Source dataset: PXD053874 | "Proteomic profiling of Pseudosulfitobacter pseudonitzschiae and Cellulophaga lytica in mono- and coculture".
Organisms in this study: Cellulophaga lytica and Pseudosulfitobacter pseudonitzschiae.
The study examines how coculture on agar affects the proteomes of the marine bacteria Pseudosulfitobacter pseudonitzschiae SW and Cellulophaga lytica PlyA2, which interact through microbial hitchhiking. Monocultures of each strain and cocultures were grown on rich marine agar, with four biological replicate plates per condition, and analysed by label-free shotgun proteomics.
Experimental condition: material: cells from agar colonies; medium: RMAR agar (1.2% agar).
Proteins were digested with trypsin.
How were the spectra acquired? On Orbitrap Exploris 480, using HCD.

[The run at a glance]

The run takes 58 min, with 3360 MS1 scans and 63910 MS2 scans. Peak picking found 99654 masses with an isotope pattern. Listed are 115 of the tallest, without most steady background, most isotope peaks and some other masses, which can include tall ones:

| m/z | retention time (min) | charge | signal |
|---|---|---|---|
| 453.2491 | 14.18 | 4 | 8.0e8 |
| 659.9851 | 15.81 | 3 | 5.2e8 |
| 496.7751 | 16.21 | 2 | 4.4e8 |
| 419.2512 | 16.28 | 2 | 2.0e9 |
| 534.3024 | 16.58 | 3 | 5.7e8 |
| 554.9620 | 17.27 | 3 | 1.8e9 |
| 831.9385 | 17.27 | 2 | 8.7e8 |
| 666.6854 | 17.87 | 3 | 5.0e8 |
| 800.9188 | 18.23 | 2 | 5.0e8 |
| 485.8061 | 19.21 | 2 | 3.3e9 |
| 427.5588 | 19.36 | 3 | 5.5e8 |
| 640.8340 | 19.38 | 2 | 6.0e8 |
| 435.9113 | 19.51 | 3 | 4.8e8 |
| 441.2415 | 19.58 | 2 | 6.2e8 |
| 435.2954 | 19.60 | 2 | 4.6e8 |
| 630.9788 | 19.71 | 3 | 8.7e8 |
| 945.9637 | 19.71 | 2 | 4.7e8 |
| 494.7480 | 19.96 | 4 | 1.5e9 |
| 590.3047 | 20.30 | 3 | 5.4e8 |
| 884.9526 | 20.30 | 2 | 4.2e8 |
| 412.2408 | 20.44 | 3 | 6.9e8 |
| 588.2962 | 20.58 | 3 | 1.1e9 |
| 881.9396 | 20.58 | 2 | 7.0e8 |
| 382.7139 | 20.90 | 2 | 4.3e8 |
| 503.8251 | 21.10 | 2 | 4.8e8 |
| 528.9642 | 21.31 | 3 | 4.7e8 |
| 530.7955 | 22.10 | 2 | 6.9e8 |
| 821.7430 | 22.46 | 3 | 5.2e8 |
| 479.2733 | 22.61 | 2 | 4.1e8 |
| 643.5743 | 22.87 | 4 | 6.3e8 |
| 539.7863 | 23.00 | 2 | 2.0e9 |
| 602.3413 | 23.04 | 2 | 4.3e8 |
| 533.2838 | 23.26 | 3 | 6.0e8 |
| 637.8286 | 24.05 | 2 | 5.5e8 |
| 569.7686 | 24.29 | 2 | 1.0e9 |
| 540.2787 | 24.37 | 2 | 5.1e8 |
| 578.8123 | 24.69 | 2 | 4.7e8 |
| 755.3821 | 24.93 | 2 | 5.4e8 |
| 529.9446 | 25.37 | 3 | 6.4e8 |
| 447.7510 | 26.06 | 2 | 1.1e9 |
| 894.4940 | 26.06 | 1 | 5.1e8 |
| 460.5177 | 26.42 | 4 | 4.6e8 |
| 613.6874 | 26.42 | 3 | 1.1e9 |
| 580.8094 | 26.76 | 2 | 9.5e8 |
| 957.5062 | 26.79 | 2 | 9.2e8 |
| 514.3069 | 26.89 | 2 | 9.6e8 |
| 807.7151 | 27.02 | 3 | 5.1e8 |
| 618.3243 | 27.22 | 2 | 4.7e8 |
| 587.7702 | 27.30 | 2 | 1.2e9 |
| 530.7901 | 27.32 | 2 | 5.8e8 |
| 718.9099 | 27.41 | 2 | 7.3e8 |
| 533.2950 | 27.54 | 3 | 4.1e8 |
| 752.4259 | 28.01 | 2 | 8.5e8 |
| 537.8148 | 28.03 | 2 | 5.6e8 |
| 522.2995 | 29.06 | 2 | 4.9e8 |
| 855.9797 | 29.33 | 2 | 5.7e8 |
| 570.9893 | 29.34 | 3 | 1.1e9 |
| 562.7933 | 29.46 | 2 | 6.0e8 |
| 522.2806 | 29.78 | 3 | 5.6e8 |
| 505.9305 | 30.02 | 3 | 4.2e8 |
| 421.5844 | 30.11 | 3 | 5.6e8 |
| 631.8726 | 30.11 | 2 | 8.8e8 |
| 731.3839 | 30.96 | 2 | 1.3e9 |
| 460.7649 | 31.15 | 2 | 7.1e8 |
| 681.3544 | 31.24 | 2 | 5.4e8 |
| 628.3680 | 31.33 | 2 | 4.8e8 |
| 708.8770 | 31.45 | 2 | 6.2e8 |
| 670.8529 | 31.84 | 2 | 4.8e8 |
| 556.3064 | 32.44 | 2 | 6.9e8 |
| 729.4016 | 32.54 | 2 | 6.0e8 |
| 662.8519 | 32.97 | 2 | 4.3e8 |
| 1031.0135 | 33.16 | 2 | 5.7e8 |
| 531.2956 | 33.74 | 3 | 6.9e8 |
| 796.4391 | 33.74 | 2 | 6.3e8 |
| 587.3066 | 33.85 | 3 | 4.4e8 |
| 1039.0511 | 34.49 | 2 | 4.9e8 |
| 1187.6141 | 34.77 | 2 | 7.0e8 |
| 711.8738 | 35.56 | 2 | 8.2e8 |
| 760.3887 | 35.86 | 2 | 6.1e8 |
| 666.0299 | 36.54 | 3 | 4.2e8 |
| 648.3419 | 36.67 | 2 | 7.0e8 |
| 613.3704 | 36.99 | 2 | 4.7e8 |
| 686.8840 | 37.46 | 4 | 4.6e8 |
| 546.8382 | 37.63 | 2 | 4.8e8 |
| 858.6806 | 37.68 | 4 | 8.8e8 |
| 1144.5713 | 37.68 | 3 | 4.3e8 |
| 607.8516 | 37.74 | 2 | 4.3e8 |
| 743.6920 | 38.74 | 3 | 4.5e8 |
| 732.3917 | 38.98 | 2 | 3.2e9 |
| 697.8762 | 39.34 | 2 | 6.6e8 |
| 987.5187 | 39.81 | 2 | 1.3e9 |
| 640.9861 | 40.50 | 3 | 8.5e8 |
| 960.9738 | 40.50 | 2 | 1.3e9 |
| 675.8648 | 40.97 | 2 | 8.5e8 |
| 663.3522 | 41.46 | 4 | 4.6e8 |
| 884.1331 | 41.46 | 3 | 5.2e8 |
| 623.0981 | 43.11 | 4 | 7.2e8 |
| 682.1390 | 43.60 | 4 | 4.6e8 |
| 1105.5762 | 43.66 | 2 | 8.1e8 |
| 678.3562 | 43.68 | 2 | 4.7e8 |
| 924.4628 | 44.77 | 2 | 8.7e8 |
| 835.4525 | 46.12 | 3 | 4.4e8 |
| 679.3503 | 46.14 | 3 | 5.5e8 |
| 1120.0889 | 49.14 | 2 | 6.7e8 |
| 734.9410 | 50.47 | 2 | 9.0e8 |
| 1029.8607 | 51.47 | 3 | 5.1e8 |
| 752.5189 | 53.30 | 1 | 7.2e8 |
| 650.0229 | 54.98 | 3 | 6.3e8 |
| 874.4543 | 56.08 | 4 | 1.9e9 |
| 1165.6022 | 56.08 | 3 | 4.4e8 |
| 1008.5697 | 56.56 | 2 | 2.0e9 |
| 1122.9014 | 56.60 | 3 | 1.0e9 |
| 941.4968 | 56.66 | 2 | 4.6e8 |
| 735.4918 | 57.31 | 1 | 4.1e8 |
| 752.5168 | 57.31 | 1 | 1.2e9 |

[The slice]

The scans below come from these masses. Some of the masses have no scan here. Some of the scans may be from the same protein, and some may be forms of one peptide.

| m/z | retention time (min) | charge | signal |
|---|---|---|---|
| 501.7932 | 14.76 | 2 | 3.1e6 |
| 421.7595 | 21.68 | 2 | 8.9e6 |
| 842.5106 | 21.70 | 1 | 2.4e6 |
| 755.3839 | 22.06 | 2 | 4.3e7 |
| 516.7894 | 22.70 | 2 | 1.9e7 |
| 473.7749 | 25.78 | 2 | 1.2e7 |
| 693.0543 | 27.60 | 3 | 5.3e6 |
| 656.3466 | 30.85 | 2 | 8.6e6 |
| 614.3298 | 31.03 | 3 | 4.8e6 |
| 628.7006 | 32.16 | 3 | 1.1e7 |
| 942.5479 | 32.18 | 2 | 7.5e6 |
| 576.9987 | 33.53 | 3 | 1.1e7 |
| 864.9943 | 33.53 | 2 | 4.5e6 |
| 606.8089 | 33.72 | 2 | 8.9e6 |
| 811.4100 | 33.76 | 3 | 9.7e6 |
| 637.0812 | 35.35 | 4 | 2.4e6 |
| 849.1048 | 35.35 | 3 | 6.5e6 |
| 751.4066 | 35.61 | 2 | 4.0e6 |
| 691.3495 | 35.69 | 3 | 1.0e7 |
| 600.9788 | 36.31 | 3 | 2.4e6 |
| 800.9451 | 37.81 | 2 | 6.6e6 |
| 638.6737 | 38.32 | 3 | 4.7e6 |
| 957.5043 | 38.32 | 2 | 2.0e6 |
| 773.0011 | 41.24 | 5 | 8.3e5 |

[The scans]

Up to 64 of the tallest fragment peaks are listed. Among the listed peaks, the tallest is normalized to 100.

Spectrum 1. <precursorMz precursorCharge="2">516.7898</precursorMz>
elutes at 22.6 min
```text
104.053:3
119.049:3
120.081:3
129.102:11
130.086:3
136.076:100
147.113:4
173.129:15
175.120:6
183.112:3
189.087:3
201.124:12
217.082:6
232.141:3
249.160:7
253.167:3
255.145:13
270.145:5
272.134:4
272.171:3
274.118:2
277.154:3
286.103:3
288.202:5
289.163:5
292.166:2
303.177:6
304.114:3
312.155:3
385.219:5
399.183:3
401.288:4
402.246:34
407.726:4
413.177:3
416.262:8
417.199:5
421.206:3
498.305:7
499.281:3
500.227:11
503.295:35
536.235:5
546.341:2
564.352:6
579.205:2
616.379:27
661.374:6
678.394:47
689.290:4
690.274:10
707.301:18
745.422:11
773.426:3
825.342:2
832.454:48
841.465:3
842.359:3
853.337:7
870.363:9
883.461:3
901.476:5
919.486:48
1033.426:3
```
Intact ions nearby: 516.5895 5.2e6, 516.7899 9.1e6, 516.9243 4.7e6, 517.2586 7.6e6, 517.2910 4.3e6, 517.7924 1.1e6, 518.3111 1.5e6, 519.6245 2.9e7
Ranking:
1. ISSELSLAGR [99%]
From: Ribonuclease, Rne/Rng family (Celly_1029, F0RE96)
Explained peaks: 173.13 = a2, 175.12 = y1, 183.11 = b2-H2O, 201.12 = b2, 232.14 = y2, 270.15 = b3-H2O, 286.10 = internal-SSE-H2O, 303.18 = y3, 304.11 = internal-SSE, 407.73 = y8-H2O++, 416.26 = y4, 417.20 = b4, 503.30 = y5, 616.38 = y6, 745.42 = y7, 832.45 = y8, 901.48 = y9-H2O, 919.49 = y9
Probable second peptide in the scan: KYEDNGYYIIRN (3+, m/z 516.59): 289.16 = y2, 292.17 = b2, 402.25 = y3, 421.21 = b3, 536.24 = b4, 678.39 = y5, 707.30 = b6, 870.36 = b7, 1033.43 = b8

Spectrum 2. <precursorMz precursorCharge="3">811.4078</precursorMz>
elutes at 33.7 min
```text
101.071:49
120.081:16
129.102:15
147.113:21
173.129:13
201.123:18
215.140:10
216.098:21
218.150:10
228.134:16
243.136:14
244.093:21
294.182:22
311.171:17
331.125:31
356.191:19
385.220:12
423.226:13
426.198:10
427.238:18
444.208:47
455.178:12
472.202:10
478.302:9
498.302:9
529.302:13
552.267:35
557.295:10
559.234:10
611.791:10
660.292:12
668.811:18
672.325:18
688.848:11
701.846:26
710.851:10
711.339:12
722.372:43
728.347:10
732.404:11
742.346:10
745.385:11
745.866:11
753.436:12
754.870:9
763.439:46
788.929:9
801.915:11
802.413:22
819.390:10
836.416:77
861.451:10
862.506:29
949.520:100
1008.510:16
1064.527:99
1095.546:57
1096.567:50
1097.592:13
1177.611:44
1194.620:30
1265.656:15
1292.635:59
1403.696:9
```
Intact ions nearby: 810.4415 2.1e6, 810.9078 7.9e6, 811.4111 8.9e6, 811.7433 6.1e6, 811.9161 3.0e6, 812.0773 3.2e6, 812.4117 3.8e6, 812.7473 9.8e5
Ranking:
1. IELHKEEDNNNFSVGDIFLAK [90%]
From: Ribonuclease, Rne/Rng family (Celly_1029, F0RE96)
Explained peaks: 120.08 = imm. F, 129.10 = y1-H2O, 147.11 = y1, 201.12 = y2-NH3, 215.14 = a2, 218.15 = y2, 243.14 = b2, 478.30 = y4, 611.79 = b10++, 660.29 = b11-NH3++, 668.81 = b11++, 732.40 = b6-H2O, 742.35 = b12++, 763.44 = y7, 861.45 = b7-H2O, 862.51 = y8, 1095.55 = y19++

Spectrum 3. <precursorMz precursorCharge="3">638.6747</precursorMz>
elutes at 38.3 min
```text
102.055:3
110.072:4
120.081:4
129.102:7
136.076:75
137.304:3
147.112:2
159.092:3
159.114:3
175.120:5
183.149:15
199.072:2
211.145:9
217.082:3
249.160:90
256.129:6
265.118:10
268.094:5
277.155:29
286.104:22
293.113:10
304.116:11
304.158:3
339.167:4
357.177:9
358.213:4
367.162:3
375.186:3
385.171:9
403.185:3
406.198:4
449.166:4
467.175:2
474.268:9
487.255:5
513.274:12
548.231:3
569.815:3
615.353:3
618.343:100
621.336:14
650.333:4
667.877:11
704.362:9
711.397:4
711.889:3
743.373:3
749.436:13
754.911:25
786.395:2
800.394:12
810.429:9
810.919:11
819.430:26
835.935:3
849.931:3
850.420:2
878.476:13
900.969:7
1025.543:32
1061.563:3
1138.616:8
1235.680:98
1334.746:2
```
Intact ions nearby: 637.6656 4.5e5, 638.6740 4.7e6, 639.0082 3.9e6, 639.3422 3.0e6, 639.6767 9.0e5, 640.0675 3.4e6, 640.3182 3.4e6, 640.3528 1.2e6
Ranking:
1. LYESSVPIFEKFGIER [99%]
From: Ribonuclease, Rne/Rng family (Celly_1029, F0RE96)
Explained peaks: 102.06 = imm. E, 120.08 = imm. F, 136.08 = imm. Y, 175.12 = y1, 183.15 = internal-PI-CO, 199.07 = internal-ES-H2O, 211.15 = internal-PI, 217.08 = internal-ES, 249.16 = a2, 265.12 = internal-YE-CO, 277.16 = b2, 286.10 = internal-ESS-H2O, 293.11 = internal-YE, 304.12 = internal-ESS, 304.16 = y2, 358.21 = internal-PIF, 403.19 = internal-ESSV, 406.20 = b3, 467.18 = internal-YESS, 474.27 = y4, 487.26 = internal-PIFE, 513.27 = y8++, 569.82 = y9++, 615.35 = internal-PIFEK, 618.34 = y10++, 621.34 = y5, 667.88 = y11++, 711.40 = y12++, 749.44 = y6, 754.91 = y13++, 810.43 = y14-H2O++, 810.92 = y14-NH3++, 819.43 = y14++, 878.48 = y7, 900.97 = y15++, 1025.54 = y8, 1138.62 = y9, 1235.68 = y10, 1334.75 = y11

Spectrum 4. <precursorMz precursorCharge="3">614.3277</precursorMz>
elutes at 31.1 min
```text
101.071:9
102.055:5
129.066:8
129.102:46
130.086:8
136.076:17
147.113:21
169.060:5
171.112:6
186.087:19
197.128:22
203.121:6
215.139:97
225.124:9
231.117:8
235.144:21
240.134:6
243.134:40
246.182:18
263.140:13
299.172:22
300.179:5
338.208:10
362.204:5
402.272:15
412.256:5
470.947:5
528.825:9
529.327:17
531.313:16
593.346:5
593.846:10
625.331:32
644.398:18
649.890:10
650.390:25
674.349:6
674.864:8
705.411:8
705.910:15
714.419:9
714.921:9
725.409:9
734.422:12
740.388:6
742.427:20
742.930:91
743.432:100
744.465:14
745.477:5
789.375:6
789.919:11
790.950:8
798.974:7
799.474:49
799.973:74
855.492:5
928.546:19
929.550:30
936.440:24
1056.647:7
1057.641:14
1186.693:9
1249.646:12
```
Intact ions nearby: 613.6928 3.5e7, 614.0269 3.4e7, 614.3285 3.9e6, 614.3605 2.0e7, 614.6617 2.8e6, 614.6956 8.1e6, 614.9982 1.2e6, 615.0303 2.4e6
Ranking:
1. YVVMVPFSDRVSVSQK [90%]
From: Ribonuclease, Rne/Rng family (Celly_1029, F0RE96)
Explained peaks: 101.07 = imm. Q, 129.10 = y1-H2O, 130.09 = y1-NH3, 136.08 = imm. Y, 147.11 = y1, 235.14 = a2, 263.14 = b2, 362.20 = b3, 625.33 = y11++, 674.86 = y12++, 740.39 = b13++, 789.92 = y14++, 1249.65 = y11
Probable second peptide in the scan: EIIGQLEKGQVLEGVVK (3+, m/z 613.69): 243.13 = b2, 246.18 = y2, 402.27 = y4, 531.31 = y5, 644.40 = y6, 928.55 = y9, 1056.65 = y10

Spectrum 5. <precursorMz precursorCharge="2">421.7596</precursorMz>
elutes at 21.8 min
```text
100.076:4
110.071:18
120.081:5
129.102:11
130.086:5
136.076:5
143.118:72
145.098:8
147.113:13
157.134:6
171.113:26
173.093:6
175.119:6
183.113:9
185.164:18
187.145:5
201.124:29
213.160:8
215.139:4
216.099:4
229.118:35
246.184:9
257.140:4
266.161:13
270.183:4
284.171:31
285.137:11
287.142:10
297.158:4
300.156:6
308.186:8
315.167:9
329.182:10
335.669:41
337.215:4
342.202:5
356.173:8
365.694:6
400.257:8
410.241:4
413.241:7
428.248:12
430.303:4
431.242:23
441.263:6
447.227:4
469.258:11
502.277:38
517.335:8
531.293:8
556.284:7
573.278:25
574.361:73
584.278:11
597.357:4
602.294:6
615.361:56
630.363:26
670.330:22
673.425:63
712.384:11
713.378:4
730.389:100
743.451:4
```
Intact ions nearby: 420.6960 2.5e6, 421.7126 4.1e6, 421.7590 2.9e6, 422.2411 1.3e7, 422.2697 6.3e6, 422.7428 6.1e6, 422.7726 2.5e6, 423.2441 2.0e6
Ranking:
1. VLVELNR [90%]
From: Ribonuclease, Rne/Rng family (Celly_1029, F0RE96)
Explained peaks: 175.12 = y1, 185.16 = a2, 213.16 = b2, 257.14 = y4-H2O++, 413.24 = precursor-NH3++, 441.26 = b4, 531.29 = y4, 630.36 = y5, 743.45 = y6

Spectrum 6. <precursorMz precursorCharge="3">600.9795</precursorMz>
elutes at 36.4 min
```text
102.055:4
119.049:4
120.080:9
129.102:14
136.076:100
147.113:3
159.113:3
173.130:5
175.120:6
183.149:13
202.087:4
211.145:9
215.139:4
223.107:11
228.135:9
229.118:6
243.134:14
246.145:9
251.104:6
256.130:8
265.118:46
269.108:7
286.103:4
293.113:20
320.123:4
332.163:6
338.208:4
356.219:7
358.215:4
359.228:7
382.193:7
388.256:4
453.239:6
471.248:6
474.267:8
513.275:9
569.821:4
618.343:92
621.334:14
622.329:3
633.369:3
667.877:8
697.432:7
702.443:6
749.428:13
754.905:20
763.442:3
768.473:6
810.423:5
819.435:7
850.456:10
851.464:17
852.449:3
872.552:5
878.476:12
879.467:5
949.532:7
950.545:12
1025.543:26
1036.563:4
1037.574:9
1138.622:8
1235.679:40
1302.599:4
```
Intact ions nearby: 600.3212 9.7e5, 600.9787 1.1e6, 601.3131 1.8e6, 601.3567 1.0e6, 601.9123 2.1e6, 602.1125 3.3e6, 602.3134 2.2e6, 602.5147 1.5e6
Against scan 3, the neutral mass is about 113.09 Da lighter. Recurring here: scan 3's y8++, y9, y9++, y10, y10++, y11++, y13++ and y14++. Moved by the same mass: scan 3's b3 to 293.11 (b2 here).
Ranking:
1. YESSVPIFEKFGIER [99%]
From: Ribonuclease, Rne/Rng family (Celly_1029, F0RE96)
Explained peaks: 102.06 = imm. E, 120.08 = imm. F, 136.08 = imm. Y, 175.12 = y1, 183.15 = internal-PI-CO, 211.15 = internal-PI, 215.14 = internal-IE-CO, 243.13 = internal-IE, 265.12 = a2, 293.11 = b2, 358.22 = internal-PIF, 474.27 = y4, 513.28 = y8++, 569.82 = y9++, 618.34 = y10++, 621.33 = y5, 667.88 = y11++, 749.43 = y6, 754.91 = y13++, 810.42 = y14-H2O++, 819.44 = y14++, 878.48 = y7, 1025.54 = y8, 1138.62 = y9, 1235.68 = y10

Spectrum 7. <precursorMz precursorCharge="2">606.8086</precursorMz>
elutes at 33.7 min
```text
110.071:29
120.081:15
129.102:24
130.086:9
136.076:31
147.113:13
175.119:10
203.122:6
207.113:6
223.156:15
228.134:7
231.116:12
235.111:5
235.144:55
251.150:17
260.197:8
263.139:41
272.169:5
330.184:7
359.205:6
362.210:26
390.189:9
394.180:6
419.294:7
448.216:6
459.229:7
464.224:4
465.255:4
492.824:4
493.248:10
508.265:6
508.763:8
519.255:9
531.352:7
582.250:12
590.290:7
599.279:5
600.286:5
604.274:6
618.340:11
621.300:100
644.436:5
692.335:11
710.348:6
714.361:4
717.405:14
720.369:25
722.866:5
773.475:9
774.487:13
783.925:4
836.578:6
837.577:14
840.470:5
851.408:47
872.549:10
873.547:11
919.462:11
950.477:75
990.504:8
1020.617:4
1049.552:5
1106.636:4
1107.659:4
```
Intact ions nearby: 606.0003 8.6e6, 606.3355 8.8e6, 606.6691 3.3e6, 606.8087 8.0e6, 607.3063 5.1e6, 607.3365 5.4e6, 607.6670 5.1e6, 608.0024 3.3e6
Compared with scan 4, this peptide measures about 628.36 Da lighter. Shared peaks include that scan's b2 and b3. Moved by the same mass: scan 4's y11 to 621.30 (y5 here).
Ranking:
1. YVVMVPFSDR [99%]
From: Ribonuclease, Rne/Rng family (Celly_1029, F0RE96)
Explained peaks: 120.08 = imm. F, 136.08 = imm. Y, 175.12 = y1, 203.12 = internal-VM-CO, 231.12 = internal-VM, 235.14 = a2, 263.14 = b2, 330.18 = internal-VVM, 362.21 = b3, 465.26 = a4, 493.25 = b4, 604.27 = y5-NH3, 621.30 = y5, 720.37 = y6, 851.41 = y7, 950.48 = y8, 1049.55 = y9
Probable second peptide in the scan: HLESDKSFVELSALIK (3+, m/z 606.00): 147.11 = y1, 251.15 = b2, 260.20 = y2, 531.35 = y5, 582.25 = b5, 644.44 = y6, 710.35 = b6, 773.48 = y7, 872.55 = y8

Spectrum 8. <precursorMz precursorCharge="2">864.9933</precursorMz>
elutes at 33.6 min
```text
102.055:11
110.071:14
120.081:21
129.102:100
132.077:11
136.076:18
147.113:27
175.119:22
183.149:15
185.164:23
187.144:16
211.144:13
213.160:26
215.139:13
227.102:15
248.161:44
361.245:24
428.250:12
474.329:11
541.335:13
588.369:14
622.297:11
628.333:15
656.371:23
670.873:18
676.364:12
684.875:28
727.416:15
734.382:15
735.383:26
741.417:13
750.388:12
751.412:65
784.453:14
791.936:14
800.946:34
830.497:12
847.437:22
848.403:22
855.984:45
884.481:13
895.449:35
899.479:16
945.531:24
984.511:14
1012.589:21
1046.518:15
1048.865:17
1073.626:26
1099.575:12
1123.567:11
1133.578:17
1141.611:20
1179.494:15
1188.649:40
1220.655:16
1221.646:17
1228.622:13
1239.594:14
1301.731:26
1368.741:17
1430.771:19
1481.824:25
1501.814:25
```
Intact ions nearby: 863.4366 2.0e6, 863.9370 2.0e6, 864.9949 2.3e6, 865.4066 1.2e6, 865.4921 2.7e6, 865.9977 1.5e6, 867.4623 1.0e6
Ranking:
1. KVAELDKDLENLLTK [99%]
From: Ribonuclease, Rne/Rng family (Celly_1029, F0RE96)
Explained peaks: 102.06 = imm. E, 129.10 = y1-H2O, 147.11 = y1, 187.14 = internal-LT-CO, 211.14 = b2-NH3, 215.14 = internal-LT, 248.16 = y2, 361.25 = y3, 428.25 = b4, 474.33 = y4, 541.34 = b5, 588.37 = y5, 628.33 = b11++, 656.37 = b6, 676.36 = b12-NH3++, 684.88 = b12++, 741.42 = b13++, 751.41 = y13++, 784.45 = b7, 791.94 = b14++, 800.95 = y14++, 830.50 = y7, 855.98 = precursor-H2O++, 899.48 = b8, 945.53 = y8, 1073.63 = y9, 1141.61 = b10, 1188.65 = y10, 1301.73 = y11, 1368.74 = b12, 1430.77 = y12, 1481.82 = b13, 1501.81 = y13

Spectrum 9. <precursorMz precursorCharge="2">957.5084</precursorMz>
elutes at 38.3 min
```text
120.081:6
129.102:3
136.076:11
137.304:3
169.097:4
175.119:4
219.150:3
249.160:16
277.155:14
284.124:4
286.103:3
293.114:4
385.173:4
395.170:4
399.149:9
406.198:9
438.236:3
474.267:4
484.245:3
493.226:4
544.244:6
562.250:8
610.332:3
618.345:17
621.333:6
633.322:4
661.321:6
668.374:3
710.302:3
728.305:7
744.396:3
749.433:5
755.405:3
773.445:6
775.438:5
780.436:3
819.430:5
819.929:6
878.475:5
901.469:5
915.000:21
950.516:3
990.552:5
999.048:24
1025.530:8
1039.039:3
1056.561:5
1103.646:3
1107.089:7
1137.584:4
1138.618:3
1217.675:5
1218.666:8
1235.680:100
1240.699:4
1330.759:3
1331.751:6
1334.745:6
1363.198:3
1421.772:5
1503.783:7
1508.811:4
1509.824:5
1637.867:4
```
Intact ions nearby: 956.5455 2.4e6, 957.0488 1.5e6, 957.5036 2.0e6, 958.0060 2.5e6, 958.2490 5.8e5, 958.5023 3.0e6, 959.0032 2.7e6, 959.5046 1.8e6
The same neutral mass as scan 3, in a different charge state and at about the same time. The peaks in common include scan 3's y6, y7, y8, y9, y10, y10++, y11 and y14++.
Ranking:
1. LYESSVPIFEKFGIER [99%]
From: Ribonuclease, Rne/Rng family (Celly_1029, F0RE96)
Explained peaks: 120.08 = imm. F, 136.08 = imm. Y, 175.12 = y1, 249.16 = a2, 277.16 = b2, 293.11 = internal-YE, 406.20 = b3, 474.27 = y4, 493.23 = b4, 562.25 = b5-H2O, 618.35 = y10++, 621.33 = y5, 661.32 = b6-H2O, 749.43 = y6, 819.43 = y14++, 819.93 = y14++ iso1, 878.48 = y7, 1025.53 = y8, 1138.62 = y9, 1217.68 = y10-H2O, 1218.67 = y10-NH3, 1235.68 = y10, 1334.75 = y11, 1421.77 = y12, 1508.81 = y13, 1509.82 = y13 iso1, 1637.87 = y14

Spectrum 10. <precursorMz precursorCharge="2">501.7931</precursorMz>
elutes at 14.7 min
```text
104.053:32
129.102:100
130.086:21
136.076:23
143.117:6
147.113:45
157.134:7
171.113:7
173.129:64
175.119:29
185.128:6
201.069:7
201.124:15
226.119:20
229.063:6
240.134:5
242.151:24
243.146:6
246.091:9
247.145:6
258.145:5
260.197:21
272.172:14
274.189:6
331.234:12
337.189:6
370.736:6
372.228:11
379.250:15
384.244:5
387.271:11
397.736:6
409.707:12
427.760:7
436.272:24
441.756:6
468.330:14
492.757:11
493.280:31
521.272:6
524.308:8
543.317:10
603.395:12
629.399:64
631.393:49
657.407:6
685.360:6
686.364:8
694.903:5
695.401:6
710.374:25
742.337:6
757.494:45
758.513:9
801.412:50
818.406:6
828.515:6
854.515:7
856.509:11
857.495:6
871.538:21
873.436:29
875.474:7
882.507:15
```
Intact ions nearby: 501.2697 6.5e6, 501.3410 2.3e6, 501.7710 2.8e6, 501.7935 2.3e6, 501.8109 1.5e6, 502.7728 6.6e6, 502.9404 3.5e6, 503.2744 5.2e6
Ranking:
1. MNKELIVR [90%]
From: Ribonuclease, Rne/Rng family (Celly_1029, F0RE96)
Explained peaks: 104.05 = imm. M, 175.12 = y1, 229.06 = b2-NH3, 246.09 = b2, 274.19 = y2, 370.74 = y6-NH3++, 379.25 = y6++, 387.27 = y3, 427.76 = y7-NH3++, 436.27 = y7++, 493.28 = precursor-NH3++, 629.40 = y5, 757.49 = y6, 854.52 = y7-NH3, 871.54 = y7
Probable second peptide in the scan: SLGNSPDALK (2+, m/z 501.27): 147.11 = y1, 201.12 = b2, 258.15 = b3, 260.20 = y2, 331.23 = y3, 543.32 = y5, 742.34 = b8, 801.41 = y8

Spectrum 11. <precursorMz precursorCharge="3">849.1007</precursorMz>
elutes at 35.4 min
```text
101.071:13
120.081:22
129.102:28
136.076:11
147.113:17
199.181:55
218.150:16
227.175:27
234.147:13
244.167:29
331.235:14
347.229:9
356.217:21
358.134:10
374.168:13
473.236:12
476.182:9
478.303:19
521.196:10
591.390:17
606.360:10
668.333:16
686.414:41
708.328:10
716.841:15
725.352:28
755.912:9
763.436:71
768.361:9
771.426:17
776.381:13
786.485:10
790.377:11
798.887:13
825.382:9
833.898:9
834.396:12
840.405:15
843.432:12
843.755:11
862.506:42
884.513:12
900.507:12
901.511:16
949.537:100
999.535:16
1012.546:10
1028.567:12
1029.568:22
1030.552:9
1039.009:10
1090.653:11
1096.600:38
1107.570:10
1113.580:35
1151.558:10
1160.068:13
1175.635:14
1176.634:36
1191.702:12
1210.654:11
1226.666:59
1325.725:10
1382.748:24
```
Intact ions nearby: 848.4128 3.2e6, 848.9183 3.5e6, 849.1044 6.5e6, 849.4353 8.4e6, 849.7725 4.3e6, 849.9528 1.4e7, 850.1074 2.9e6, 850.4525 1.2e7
Relative to scan 2, this peptide measures about 113.08 Da heavier. Recurring here: scan 2's y1, y2, y4, y7 and y8. Shifted by that mass, divided by the ion's charge: scan 2's b2 to 356.22 (b3 here), b10++ to 668.33 (b11++ here), b11++ to 725.35 (b12++ here), b12++ to 798.89 (b13++ here).
Ranking:
1. LIELHKEEDNNNFSVGDIFLAK [90%]
From: Ribonuclease, Rne/Rng family (Celly_1029, F0RE96)
Explained peaks: 120.08 = imm. F, 129.10 = y1-H2O, 147.11 = y1, 199.18 = a2, 218.15 = y2, 227.18 = b2, 331.24 = y3, 356.22 = b3, 478.30 = y4, 591.39 = y5, 606.36 = b5, 668.33 = b11++, 716.84 = b12-NH3++, 725.35 = b12++, 763.44 = y7, 790.38 = b13-NH3++, 798.89 = b13++, 833.90 = b14-NH3++, 834.40 = b14-NH3++ iso1, 843.43 = precursor-NH3+++, 862.51 = y8, 949.54 = y9, 1039.01 = y18++, 1096.60 = y10, 1107.57 = b9, 1151.56 = y20-NH3++, 1160.07 = y20++, 1210.65 = y11
Probable second peptide in the scan: TSQGVLNDLGEEVLPK (2+, m/z 849.95): 244.17 = y2, 374.17 = b4, 473.24 = b5, 771.43 = y7, 884.51 = y8, 999.54 = y9, 1113.58 = y10, 1226.67 = y11, 1325.73 = y12, 1382.75 = y13

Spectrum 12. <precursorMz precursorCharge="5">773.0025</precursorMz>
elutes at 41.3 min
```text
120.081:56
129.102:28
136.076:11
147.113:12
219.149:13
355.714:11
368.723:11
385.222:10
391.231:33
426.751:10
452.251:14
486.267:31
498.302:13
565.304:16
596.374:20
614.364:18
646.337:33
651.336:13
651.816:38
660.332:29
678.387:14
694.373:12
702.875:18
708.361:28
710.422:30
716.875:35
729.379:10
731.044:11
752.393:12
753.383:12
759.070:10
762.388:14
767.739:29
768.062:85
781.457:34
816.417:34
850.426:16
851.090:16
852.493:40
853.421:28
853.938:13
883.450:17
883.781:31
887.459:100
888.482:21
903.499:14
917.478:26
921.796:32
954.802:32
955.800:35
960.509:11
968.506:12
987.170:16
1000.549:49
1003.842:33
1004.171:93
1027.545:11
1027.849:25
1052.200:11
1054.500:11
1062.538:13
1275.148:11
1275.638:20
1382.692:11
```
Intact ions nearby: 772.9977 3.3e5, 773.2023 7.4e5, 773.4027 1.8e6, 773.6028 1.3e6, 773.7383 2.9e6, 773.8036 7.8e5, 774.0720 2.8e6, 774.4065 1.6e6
Ranking:
1. KPVTGLNAAFVDVGYEKDAFLHYHDLGPQLSSMLK [90%]
From: Ribonuclease, Rne/Rng family (Celly_1029, F0RE96)
Explained peaks: 120.08 = imm. F, 129.10 = y1-H2O, 136.08 = imm. Y, 147.11 = y1, 355.71 = b7++, 391.23 = y3, 426.75 = b9++, 452.25 = y8++, 565.30 = y5, 596.37 = b6, 678.39 = y6, 708.36 = b20+++, 710.42 = b7, 781.46 = b8, 850.43 = y22+++, 852.49 = b9, 883.45 = y23+++, 883.78 = y23+++ iso1, 903.50 = y8, 921.80 = y24+++, 954.80 = y25+++, 960.51 = y9, 1003.84 = y26+++, 1004.17 = y26+++ iso1, 1275.15 = y22++
Probable second peptide in the scan: RLDIKDFMNWIASDKPQNK (3+, m/z 773.74): 385.22 = b3, 486.27 = y4, 498.30 = b4, 614.36 = y5, 816.42 = y7, 887.46 = y8, 1000.55 = y9

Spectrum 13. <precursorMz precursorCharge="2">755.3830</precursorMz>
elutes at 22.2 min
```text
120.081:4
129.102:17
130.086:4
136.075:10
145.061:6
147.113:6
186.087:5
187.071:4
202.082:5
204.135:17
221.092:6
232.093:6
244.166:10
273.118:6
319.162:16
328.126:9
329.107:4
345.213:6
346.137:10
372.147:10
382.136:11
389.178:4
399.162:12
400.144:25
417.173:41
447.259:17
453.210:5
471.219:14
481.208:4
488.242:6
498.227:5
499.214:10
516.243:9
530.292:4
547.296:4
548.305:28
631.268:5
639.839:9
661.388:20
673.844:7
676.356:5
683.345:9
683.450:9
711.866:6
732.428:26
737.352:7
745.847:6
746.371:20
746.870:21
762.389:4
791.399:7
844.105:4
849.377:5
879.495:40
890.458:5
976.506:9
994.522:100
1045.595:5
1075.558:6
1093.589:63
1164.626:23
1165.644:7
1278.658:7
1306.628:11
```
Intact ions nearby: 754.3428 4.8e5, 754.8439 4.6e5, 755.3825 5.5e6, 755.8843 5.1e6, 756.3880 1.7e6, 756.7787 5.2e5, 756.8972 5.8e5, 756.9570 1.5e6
Ranking:
1. SGSNAVDFALTKDGK [99%]
From: Ribonuclease, Rne/Rng family (Celly_1029, F0RE96)
Explained peaks: 120.08 = imm. F, 129.10 = y1-H2O, 130.09 = y1-NH3, 145.06 = b2, 147.11 = y1, 186.09 = internal-NA, 202.08 = internal-SN, 204.14 = y2, 232.09 = b3, 273.12 = internal-SNA, 319.16 = y3, 328.13 = b4-H2O, 329.11 = b4-NH3, 346.14 = b4, 389.18 = a5, 399.16 = b5-H2O, 400.14 = b5-NH3, 417.17 = b5, 447.26 = y4, 498.23 = b6-H2O, 499.21 = b6-NH3, 516.24 = b6, 530.29 = y5-H2O, 547.30 = y10++, 548.31 = y5, 631.27 = b7, 639.84 = y12++, 661.39 = y6, 711.87 = y14++, 732.43 = y7, 746.37 = precursor-H2O++, 746.87 = precursor-NH3++, 849.38 = b9, 879.50 = y8, 976.51 = y9-H2O, 994.52 = y9, 1093.59 = y10, 1164.63 = y11, 1306.63 = b13

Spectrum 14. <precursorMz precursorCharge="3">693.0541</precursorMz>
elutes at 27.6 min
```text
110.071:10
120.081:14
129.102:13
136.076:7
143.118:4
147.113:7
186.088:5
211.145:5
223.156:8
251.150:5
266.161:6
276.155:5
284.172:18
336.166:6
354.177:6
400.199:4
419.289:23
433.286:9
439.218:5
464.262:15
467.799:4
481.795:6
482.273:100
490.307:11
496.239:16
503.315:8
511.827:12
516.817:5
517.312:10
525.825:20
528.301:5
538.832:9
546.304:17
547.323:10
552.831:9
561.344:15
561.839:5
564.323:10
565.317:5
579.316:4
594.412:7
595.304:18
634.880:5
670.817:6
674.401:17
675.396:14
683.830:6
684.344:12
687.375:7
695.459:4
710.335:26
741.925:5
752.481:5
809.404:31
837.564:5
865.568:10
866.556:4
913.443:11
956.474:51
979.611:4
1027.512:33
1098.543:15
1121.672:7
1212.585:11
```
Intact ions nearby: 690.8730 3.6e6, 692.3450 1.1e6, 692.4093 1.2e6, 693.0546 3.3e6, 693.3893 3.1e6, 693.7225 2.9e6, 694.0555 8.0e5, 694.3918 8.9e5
Ranking:
1. IRKPVTGLNAAFVDVGYEK [99%]
From: Ribonuclease, Rne/Rng family (Celly_1029, F0RE96)
Explained peaks: 120.08 = imm. F, 129.10 = y1-H2O, 136.08 = imm. Y, 147.11 = y1, 186.09 = internal-NA, 276.16 = y2, 433.29 = b8++, 439.22 = y3, 481.80 = b9-NH3++, 490.31 = b9++, 496.24 = y4, 516.82 = b10-H2O++, 517.31 = b10-NH3++, 525.83 = b10++, 552.83 = b11-NH3++, 561.34 = b11++, 594.41 = b5, 595.30 = y5, 634.88 = b12++, 675.40 = b13-H2O++, 687.38 = precursor-NH3+++, 695.46 = b6, 710.34 = y6, 741.93 = b14++, 752.48 = b7, 809.40 = y7, 837.56 = a8, 865.57 = b8, 956.47 = y8, 979.61 = b9, 1027.51 = y9, 1098.54 = y10, 1121.67 = b11, 1212.59 = y11

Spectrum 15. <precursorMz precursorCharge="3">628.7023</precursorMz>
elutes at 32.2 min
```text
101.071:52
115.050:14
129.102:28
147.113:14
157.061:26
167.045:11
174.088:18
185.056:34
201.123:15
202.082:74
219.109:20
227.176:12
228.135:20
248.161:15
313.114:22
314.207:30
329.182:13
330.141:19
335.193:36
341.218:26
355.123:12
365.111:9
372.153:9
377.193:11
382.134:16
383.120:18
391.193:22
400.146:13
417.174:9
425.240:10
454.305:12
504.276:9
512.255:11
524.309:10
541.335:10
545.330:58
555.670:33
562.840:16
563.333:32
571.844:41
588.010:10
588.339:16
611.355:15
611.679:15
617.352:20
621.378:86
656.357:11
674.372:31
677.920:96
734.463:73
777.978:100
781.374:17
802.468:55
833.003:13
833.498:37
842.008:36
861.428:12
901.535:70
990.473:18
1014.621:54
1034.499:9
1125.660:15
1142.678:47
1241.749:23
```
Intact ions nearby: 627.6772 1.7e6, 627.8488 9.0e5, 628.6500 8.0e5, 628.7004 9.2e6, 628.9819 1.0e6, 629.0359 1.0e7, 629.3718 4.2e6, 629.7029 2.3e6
Ranking:
1. SNQSLLVQIVKEPISTK [99%]
From: Ribonuclease, Rne/Rng family (Celly_1029, F0RE96)
Explained peaks: 101.07 = imm. Q, 129.10 = y1-H2O, 147.11 = y1, 174.09 = a2, 185.06 = b2-NH3, 201.12 = internal-SL, 202.08 = b2, 227.18 = internal-LL, 228.14 = internal-VQ, 248.16 = y2, 313.11 = b3-NH3, 314.21 = internal-SLL, 329.18 = internal-QSL, 330.14 = b3, 335.19 = y3, 341.22 = internal-LVQ, 400.15 = b4-NH3, 417.17 = b4, 454.31 = internal-LLVQ, 545.33 = y5, 562.84 = y10-H2O++, 563.33 = y10-NH3++, 571.84 = y10++, 621.38 = y11++, 656.36 = y6-H2O, 674.37 = y6, 677.92 = y12++, 734.46 = y13++, 777.98 = y14++, 802.47 = y7, 833.00 = y15-H2O++, 833.50 = y15-NH3++, 842.01 = y15++, 901.54 = y8, 1014.62 = y9, 1125.66 = y10-NH3, 1142.68 = y10, 1241.75 = y11

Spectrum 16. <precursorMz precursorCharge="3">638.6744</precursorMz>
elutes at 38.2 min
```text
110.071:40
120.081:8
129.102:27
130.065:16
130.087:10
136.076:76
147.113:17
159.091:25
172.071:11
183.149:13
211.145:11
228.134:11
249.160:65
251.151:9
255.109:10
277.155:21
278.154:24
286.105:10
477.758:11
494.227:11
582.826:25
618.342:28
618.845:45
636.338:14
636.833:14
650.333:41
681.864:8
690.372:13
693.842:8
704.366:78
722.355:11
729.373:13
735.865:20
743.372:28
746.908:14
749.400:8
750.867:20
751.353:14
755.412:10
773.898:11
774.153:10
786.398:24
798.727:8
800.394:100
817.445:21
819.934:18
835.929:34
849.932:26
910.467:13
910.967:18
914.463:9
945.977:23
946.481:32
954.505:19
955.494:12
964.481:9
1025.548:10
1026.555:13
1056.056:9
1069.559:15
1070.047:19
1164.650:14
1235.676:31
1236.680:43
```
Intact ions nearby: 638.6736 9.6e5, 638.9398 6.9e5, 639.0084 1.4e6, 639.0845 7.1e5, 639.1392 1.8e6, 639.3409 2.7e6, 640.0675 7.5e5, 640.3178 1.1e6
Same neutral mass as scan 9, in a different charge state and at about the same time. Recurring here: that scan's b2, y8, y10 and y10++.
Ranking:
1. LYESSVPIFEKFGIER [90%]
From: Ribonuclease, Rne/Rng family (Celly_1029, F0RE96)
Explained peaks: 120.08 = imm. F, 136.08 = imm. Y, 249.16 = a2, 277.16 = b2, 618.34 = y10++, 1025.55 = y8, 1026.56 = y8 iso1, 1235.68 = y10, 1236.68 = y10 iso1

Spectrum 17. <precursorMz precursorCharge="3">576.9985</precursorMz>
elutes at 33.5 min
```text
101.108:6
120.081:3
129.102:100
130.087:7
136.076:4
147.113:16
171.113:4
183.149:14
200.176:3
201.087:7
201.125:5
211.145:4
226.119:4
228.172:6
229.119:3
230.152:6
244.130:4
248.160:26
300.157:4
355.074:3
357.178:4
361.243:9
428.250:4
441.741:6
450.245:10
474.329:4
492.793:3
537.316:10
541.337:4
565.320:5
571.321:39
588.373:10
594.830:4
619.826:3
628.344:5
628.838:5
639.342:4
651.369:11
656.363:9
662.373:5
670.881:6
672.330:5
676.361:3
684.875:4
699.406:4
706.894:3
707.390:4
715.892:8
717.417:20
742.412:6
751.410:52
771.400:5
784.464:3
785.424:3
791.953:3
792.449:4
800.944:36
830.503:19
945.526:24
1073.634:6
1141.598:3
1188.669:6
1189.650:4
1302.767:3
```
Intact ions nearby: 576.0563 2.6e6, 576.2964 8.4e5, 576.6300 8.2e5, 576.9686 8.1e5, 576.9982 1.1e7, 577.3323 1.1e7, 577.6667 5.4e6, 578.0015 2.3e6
The same neutral mass as scan 8, in a different charge state and at about the same time. The peaks in common include that scan's y4, y5, y7, y8, y9, y10, y13++ and y14++.
Ranking:
1. KVAELDKDLENLLTK [99%]
From: Ribonuclease, Rne/Rng family (Celly_1029, F0RE96)
Explained peaks: 101.11 = a1, 129.10 = y1-H2O, 130.09 = y1-NH3, 147.11 = y1, 171.11 = internal-VA, 200.18 = a2, 201.09 = internal-AE, 201.13 = internal-LD-CO, 211.15 = b2-NH3, 228.17 = b2, 229.12 = internal-LD, 230.15 = y2-H2O, 244.13 = internal-DK, 248.16 = y2, 300.16 = internal-VAE, 357.18 = internal-LEN, 361.24 = y3, 428.25 = b4, 441.74 = b8-NH3++, 450.25 = b8++, 474.33 = y4, 537.32 = y9++, 541.34 = b5, 571.32 = precursor-NH3+++, 588.37 = y5, 594.83 = y10++, 619.83 = b11-NH3++, 639.34 = b6-NH3, 651.37 = y11++, 656.36 = b6, 676.36 = b12-NH3++, 684.88 = b12++, 699.41 = y6-H2O, 706.89 = y12-H2O++, 707.39 = y12-NH3++, 715.89 = y12++, 717.42 = y6, 742.41 = y13-H2O++, 751.41 = y13++, 784.46 = b7, 791.95 = b14++, 792.45 = b14++ iso1, 800.94 = y14++, 830.50 = y7, 945.53 = y8, 1073.63 = y9, 1141.60 = b10, 1188.67 = y10

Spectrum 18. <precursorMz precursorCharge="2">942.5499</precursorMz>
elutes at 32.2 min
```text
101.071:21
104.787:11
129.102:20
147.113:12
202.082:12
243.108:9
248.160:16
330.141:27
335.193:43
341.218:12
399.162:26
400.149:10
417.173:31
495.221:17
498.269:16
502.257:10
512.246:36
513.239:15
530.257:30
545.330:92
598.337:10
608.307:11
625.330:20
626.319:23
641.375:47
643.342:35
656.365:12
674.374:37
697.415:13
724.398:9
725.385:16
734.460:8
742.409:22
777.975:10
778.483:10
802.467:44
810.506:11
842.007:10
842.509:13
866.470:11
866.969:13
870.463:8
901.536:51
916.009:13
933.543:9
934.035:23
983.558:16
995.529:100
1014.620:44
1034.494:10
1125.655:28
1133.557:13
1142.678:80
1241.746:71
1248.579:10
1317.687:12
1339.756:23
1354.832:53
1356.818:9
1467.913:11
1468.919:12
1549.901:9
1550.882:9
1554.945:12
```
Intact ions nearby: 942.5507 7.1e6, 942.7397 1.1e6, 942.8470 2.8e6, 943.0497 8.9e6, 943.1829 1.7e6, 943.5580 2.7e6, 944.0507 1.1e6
The same neutral mass as scan 15, at another charge and at about the same time. Recurring here: that scan's y7, y8, y9, y10, y11, y13++, y14++ and y15++.
Ranking:
1. SNQSLLVQIVKEPISTK [99%]
From: Ribonuclease, Rne/Rng family (Celly_1029, F0RE96)
Explained peaks: 101.07 = imm. Q, 129.10 = y1-H2O, 147.11 = y1, 202.08 = b2, 243.11 = internal-NQ, 248.16 = y2, 330.14 = b3, 335.19 = y3, 341.22 = internal-LVQ, 399.16 = b4-H2O, 400.15 = b4-NH3, 417.17 = b4, 512.25 = b5-H2O, 530.26 = b5, 545.33 = y5, 625.33 = b6-H2O, 626.32 = b6-NH3, 643.34 = b6, 656.37 = y6-H2O, 674.37 = y6, 724.40 = b7-H2O, 725.39 = b7-NH3, 734.46 = y13++, 742.41 = b7, 777.98 = y14++, 778.48 = y14++ iso1, 802.47 = y7, 842.01 = y15++, 842.51 = y15++ iso1, 870.46 = b8, 901.54 = y8, 933.54 = precursor-H2O++, 934.04 = precursor-NH3++, 983.56 = b9, 1014.62 = y9, 1125.66 = y10-NH3, 1142.68 = y10, 1241.75 = y11, 1339.76 = b12, 1354.83 = y12, 1467.91 = y13, 1468.92 = y13 iso1, 1549.90 = b14, 1554.95 = y14

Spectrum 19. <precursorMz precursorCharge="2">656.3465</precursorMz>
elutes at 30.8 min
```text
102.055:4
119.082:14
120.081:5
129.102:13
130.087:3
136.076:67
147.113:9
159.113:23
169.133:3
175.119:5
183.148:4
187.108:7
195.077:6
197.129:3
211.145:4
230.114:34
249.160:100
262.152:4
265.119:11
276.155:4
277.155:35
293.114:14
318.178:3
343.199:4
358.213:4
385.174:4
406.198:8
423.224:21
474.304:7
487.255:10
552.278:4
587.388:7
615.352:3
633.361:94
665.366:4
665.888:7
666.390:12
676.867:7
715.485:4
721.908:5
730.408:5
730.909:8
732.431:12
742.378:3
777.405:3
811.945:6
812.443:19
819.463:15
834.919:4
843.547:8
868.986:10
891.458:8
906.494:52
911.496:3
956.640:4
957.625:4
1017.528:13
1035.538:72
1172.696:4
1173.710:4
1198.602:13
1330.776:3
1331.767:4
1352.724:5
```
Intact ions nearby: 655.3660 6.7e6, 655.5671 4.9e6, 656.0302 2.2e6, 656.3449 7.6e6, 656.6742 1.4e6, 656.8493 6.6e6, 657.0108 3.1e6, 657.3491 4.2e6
Against scan 16, the neutral mass is about 602.32 Da lighter. The peaks in common include that scan's b2. Shifted by that mass: scan 16's y8 to 423.22 (y3 here), y10 to 633.36 (y5 here).
Ranking:
1. LYESSVPIFEK [99%]
From: Ribonuclease, Rne/Rng family (Celly_1029, F0RE96)
Explained peaks: 102.06 = imm. E, 120.08 = imm. F, 129.10 = y1-H2O, 130.09 = y1-NH3, 136.08 = imm. Y, 147.11 = y1, 159.11 = internal-SV-CO, 169.13 = internal-VP-CO, 183.15 = internal-PI-CO, 187.11 = internal-SV, 197.13 = internal-VP, 211.15 = internal-PI, 249.16 = a2, 265.12 = internal-YE-CO, 276.16 = y2, 277.16 = b2, 293.11 = internal-YE, 358.21 = internal-PIF, 406.20 = b3, 423.22 = y3, 487.26 = internal-PIFE, 615.35 = y5-H2O, 633.36 = y5, 732.43 = y6, 819.46 = y7, 906.49 = y8, 1017.53 = y9-H2O, 1035.54 = y9, 1198.60 = y10

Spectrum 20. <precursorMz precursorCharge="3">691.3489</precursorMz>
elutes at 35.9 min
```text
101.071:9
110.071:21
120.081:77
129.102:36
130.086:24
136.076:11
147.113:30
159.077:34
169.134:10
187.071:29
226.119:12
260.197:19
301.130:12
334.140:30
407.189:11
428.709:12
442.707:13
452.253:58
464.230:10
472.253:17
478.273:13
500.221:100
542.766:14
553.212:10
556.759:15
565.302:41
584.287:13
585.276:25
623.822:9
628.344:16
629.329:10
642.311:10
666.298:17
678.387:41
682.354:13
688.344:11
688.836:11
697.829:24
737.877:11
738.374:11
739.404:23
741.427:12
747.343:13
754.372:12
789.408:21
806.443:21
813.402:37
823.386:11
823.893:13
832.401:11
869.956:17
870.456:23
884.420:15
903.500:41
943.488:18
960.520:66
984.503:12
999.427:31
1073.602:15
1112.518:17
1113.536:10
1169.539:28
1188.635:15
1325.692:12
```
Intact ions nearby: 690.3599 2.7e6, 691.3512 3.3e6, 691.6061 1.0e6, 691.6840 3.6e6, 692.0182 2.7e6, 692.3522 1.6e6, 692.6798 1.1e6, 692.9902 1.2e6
Against scan 12, the neutral mass is about 1788.95 Da lighter. The peaks in common include scan 12's y1, y5, y6, y8, y8++ and y9.
Ranking:
1. DAFLHYHDLGPQLSSMLK [99%]
From: Ribonuclease, Rne/Rng family (Celly_1029, F0RE96)
Explained peaks: 101.07 = imm. Q, 110.07 = imm. H, 120.08 = imm. F, 129.10 = y1-H2O, 130.09 = y1-NH3, 136.08 = imm. Y, 147.11 = y1, 159.08 = a2, 187.07 = b2, 226.12 = internal-PQ, 260.20 = y2, 301.13 = internal-HY, 334.14 = b3, 442.71 = b7++, 452.25 = y8++, 472.25 = y9-NH3++, 478.27 = y4, 500.22 = b8++, 556.76 = b9++, 565.30 = y5, 584.29 = b5, 585.28 = b10++, 629.33 = y16+++, 678.39 = y6, 697.83 = b12++, 747.34 = b6, 754.37 = b13++, 806.44 = y7, 813.40 = y14++, 832.40 = b15-H2O++, 869.96 = y15++, 870.46 = y15++ iso1, 903.50 = y8, 943.49 = y16++, 960.52 = y9, 999.43 = b8, 1073.60 = y10, 1112.52 = b9, 1169.54 = b10, 1188.64 = y11, 1325.69 = y12

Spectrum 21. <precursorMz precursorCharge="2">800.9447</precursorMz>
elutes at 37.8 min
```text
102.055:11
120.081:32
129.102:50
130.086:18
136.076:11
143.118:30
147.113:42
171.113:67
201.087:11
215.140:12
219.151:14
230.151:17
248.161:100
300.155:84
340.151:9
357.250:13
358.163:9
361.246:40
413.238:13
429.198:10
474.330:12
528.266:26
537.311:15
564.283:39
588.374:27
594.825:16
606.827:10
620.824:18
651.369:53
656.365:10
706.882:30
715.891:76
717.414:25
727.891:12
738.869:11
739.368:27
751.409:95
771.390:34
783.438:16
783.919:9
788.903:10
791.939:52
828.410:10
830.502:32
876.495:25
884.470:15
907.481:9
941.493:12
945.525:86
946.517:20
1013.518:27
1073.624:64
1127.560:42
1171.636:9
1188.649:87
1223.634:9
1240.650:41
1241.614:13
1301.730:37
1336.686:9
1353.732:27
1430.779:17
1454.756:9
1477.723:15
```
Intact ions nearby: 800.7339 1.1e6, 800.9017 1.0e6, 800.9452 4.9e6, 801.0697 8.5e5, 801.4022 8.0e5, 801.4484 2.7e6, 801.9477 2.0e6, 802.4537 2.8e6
Compared with scan 8, the neutral mass is about 128.10 Da lighter. Recurring here: scan 8's y5, y7, y8, y9, y10, y11, y12 and y13++. Moved by the same mass: scan 8's b4 to 300.16 (b3 here), b5 to 413.24 (b4 here), b6 to 528.27 (b5 here), b7 to 656.37 (b6 here), b8 to 771.39 (b7 here).
Ranking:
1. VAELDKDLENLLTK [99%]
From: Ribonuclease, Rne/Rng family (Celly_1029, F0RE96)
Explained peaks: 102.06 = imm. E, 129.10 = y1-H2O, 130.09 = y1-NH3, 143.12 = a2, 147.11 = y1, 171.11 = b2, 201.09 = internal-AE, 215.14 = internal-LT, 230.15 = y2-H2O, 248.16 = y2, 300.16 = b3, 340.15 = internal-ELD-H2O, 358.16 = internal-ELD, 361.25 = y3, 413.24 = b4, 429.20 = internal-AELD, 474.33 = y4, 528.27 = b5, 537.31 = y9++, 564.28 = b10++, 588.37 = y5, 594.83 = y10++, 620.82 = b11++, 651.37 = y11++, 656.37 = b6, 706.88 = y12-H2O++, 715.89 = y12++, 717.41 = y6, 727.89 = b13++, 751.41 = y13++, 771.39 = b7, 791.94 = precursor-H2O++, 830.50 = y7, 884.47 = b8, 945.53 = y8, 1013.52 = b9, 1073.62 = y9, 1127.56 = b10, 1188.65 = y10, 1240.65 = b11, 1301.73 = y11, 1353.73 = b12, 1430.78 = y12

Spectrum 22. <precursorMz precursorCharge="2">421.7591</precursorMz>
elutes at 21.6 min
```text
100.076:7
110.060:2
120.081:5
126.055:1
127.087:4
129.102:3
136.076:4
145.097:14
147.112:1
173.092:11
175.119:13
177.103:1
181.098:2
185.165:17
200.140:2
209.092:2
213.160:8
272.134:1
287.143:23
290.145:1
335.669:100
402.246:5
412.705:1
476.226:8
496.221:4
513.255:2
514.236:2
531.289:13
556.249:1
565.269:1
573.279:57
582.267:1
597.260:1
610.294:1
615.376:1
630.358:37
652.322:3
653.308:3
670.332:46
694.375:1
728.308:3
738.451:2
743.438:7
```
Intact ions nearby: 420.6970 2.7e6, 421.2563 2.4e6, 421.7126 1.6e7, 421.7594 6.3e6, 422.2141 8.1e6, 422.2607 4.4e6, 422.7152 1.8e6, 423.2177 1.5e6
Same precursor as scan 5 and at about the same time. Shared peaks include scan 5's b2, y1, y4, y5 and y6.
Ranking:
1. VLVELNR [99%]
From: Ribonuclease, Rne/Rng family (Celly_1029, F0RE96)
Explained peaks: 175.12 = y1, 185.17 = a2, 213.16 = b2, 272.13 = y2-NH3, 402.25 = y3, 531.29 = y4, 630.36 = y5, 743.44 = y6

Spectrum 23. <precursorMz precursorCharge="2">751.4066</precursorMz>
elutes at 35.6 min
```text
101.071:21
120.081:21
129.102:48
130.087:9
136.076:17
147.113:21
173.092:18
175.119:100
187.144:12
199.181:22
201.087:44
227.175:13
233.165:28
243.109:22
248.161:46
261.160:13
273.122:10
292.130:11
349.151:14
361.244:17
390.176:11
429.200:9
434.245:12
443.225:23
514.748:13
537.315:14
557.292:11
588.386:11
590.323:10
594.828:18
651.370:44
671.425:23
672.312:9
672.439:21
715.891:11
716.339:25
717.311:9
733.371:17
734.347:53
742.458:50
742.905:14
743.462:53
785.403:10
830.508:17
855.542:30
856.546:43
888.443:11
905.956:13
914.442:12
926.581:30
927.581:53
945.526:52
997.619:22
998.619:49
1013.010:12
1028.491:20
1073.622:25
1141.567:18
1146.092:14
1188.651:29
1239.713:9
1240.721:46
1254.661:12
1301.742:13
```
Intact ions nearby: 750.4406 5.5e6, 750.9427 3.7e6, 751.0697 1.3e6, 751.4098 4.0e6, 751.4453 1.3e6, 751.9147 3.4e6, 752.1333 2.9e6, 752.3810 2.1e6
Against scan 21, the neutral mass is about 99.08 Da lighter. The peaks in common include that scan's y8, y9, y9++, y10, y10++, y11, y11++ and y12++. Shifted by that mass: that scan's b5 to 429.20 (b4 here), b6 to 557.29 (b5 here), b8 to 785.40 (b7 here), b9 to 914.44 (b8 here), b10 to 1028.49 (b9 here).
Ranking:
1. AELDKDLENLLTK [90%]
From: Ribonuclease, Rne/Rng family (Celly_1029, F0RE96)
Explained peaks: 129.10 = y1-H2O, 130.09 = y1-NH3, 147.11 = y1, 173.09 = a2, 201.09 = b2, 248.16 = y2, 361.24 = y3, 429.20 = b4, 514.75 = b9++, 537.32 = y9++, 557.29 = b5, 594.83 = y10++, 651.37 = y11++, 715.89 = y12++, 742.91 = precursor-NH3++, 785.40 = b7, 830.51 = y7, 914.44 = b8, 945.53 = y8, 1028.49 = b9, 1073.62 = y9, 1141.57 = b10, 1188.65 = y10, 1254.66 = b11, 1301.74 = y11

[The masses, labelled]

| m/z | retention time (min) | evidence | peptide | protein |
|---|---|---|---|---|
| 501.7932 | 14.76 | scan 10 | MNKELIVR | Ribonuclease, Rne/Rng family (F0RE96) |
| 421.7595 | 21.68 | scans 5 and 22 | VLVELNR | Ribonuclease, Rne/Rng family (F0RE96) |
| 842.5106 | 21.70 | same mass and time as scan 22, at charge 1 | VLVELNR | Ribonuclease, Rne/Rng family (F0RE96) |
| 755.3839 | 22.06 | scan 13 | SGSNAVDFALTKDGK | Ribonuclease, Rne/Rng family (F0RE96) |
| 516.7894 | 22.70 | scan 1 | ISSELSLAGR | Ribonuclease, Rne/Rng family (F0RE96) |
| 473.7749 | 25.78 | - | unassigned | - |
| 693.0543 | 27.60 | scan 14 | IRKPVTGLNAAFVDVGYEK | Ribonuclease, Rne/Rng family (F0RE96) |
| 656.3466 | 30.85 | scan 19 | LYESSVPIFEK | Ribonuclease, Rne/Rng family (F0RE96) |
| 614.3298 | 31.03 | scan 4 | YVVMVPFSDRVSVSQK | Ribonuclease, Rne/Rng family (F0RE96) |
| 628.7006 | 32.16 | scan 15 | SNQSLLVQIVKEPISTK | Ribonuclease, Rne/Rng family (F0RE96) |
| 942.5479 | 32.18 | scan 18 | SNQSLLVQIVKEPISTK | Ribonuclease, Rne/Rng family (F0RE96) |
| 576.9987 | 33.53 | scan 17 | KVAELDKDLENLLTK | Ribonuclease, Rne/Rng family (F0RE96) |
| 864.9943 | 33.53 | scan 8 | KVAELDKDLENLLTK | Ribonuclease, Rne/Rng family (F0RE96) |
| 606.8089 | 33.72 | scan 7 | YVVMVPFSDR | Ribonuclease, Rne/Rng family (F0RE96) |
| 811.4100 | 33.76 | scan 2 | IELHKEEDNNNFSVGDIFLAK | Ribonuclease, Rne/Rng family (F0RE96) |
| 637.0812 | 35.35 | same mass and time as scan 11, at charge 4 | LIELHKEEDNNNFSVGDIFLAK | Ribonuclease, Rne/Rng family (F0RE96) |
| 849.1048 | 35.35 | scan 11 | LIELHKEEDNNNFSVGDIFLAK | Ribonuclease, Rne/Rng family (F0RE96) |
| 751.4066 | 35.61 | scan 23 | AELDKDLENLLTK | Ribonuclease, Rne/Rng family (F0RE96) |
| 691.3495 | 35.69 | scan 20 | DAFLHYHDLGPQLSSMLK | Ribonuclease, Rne/Rng family (F0RE96) |
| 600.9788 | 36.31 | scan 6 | YESSVPIFEKFGIER | Ribonuclease, Rne/Rng family (F0RE96) |
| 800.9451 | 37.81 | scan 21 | VAELDKDLENLLTK | Ribonuclease, Rne/Rng family (F0RE96) |
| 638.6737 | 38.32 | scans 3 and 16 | LYESSVPIFEKFGIER | Ribonuclease, Rne/Rng family (F0RE96) |
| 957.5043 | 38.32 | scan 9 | LYESSVPIFEKFGIER | Ribonuclease, Rne/Rng family (F0RE96) |
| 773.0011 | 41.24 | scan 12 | KPVTGLNAAFVDVGYEKDAFLHYHDLGPQLSSMLK | Ribonuclease, Rne/Rng family (F0RE96) |

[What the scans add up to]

- Scans 1, 2, 3, 4, 5, 6, 7, 8, 9, 10, 11, 12, 13, 14, 15, 16, 17, 18, 19, 20, 21, 22 and 23: 18 peptides of Ribonuclease, Rne/Rng family (Celly_1029, F0RE96). These scans cover residues 1-82, 118-134, 138-163, 197-211, 228-234 and 278-293 of its 516 residues.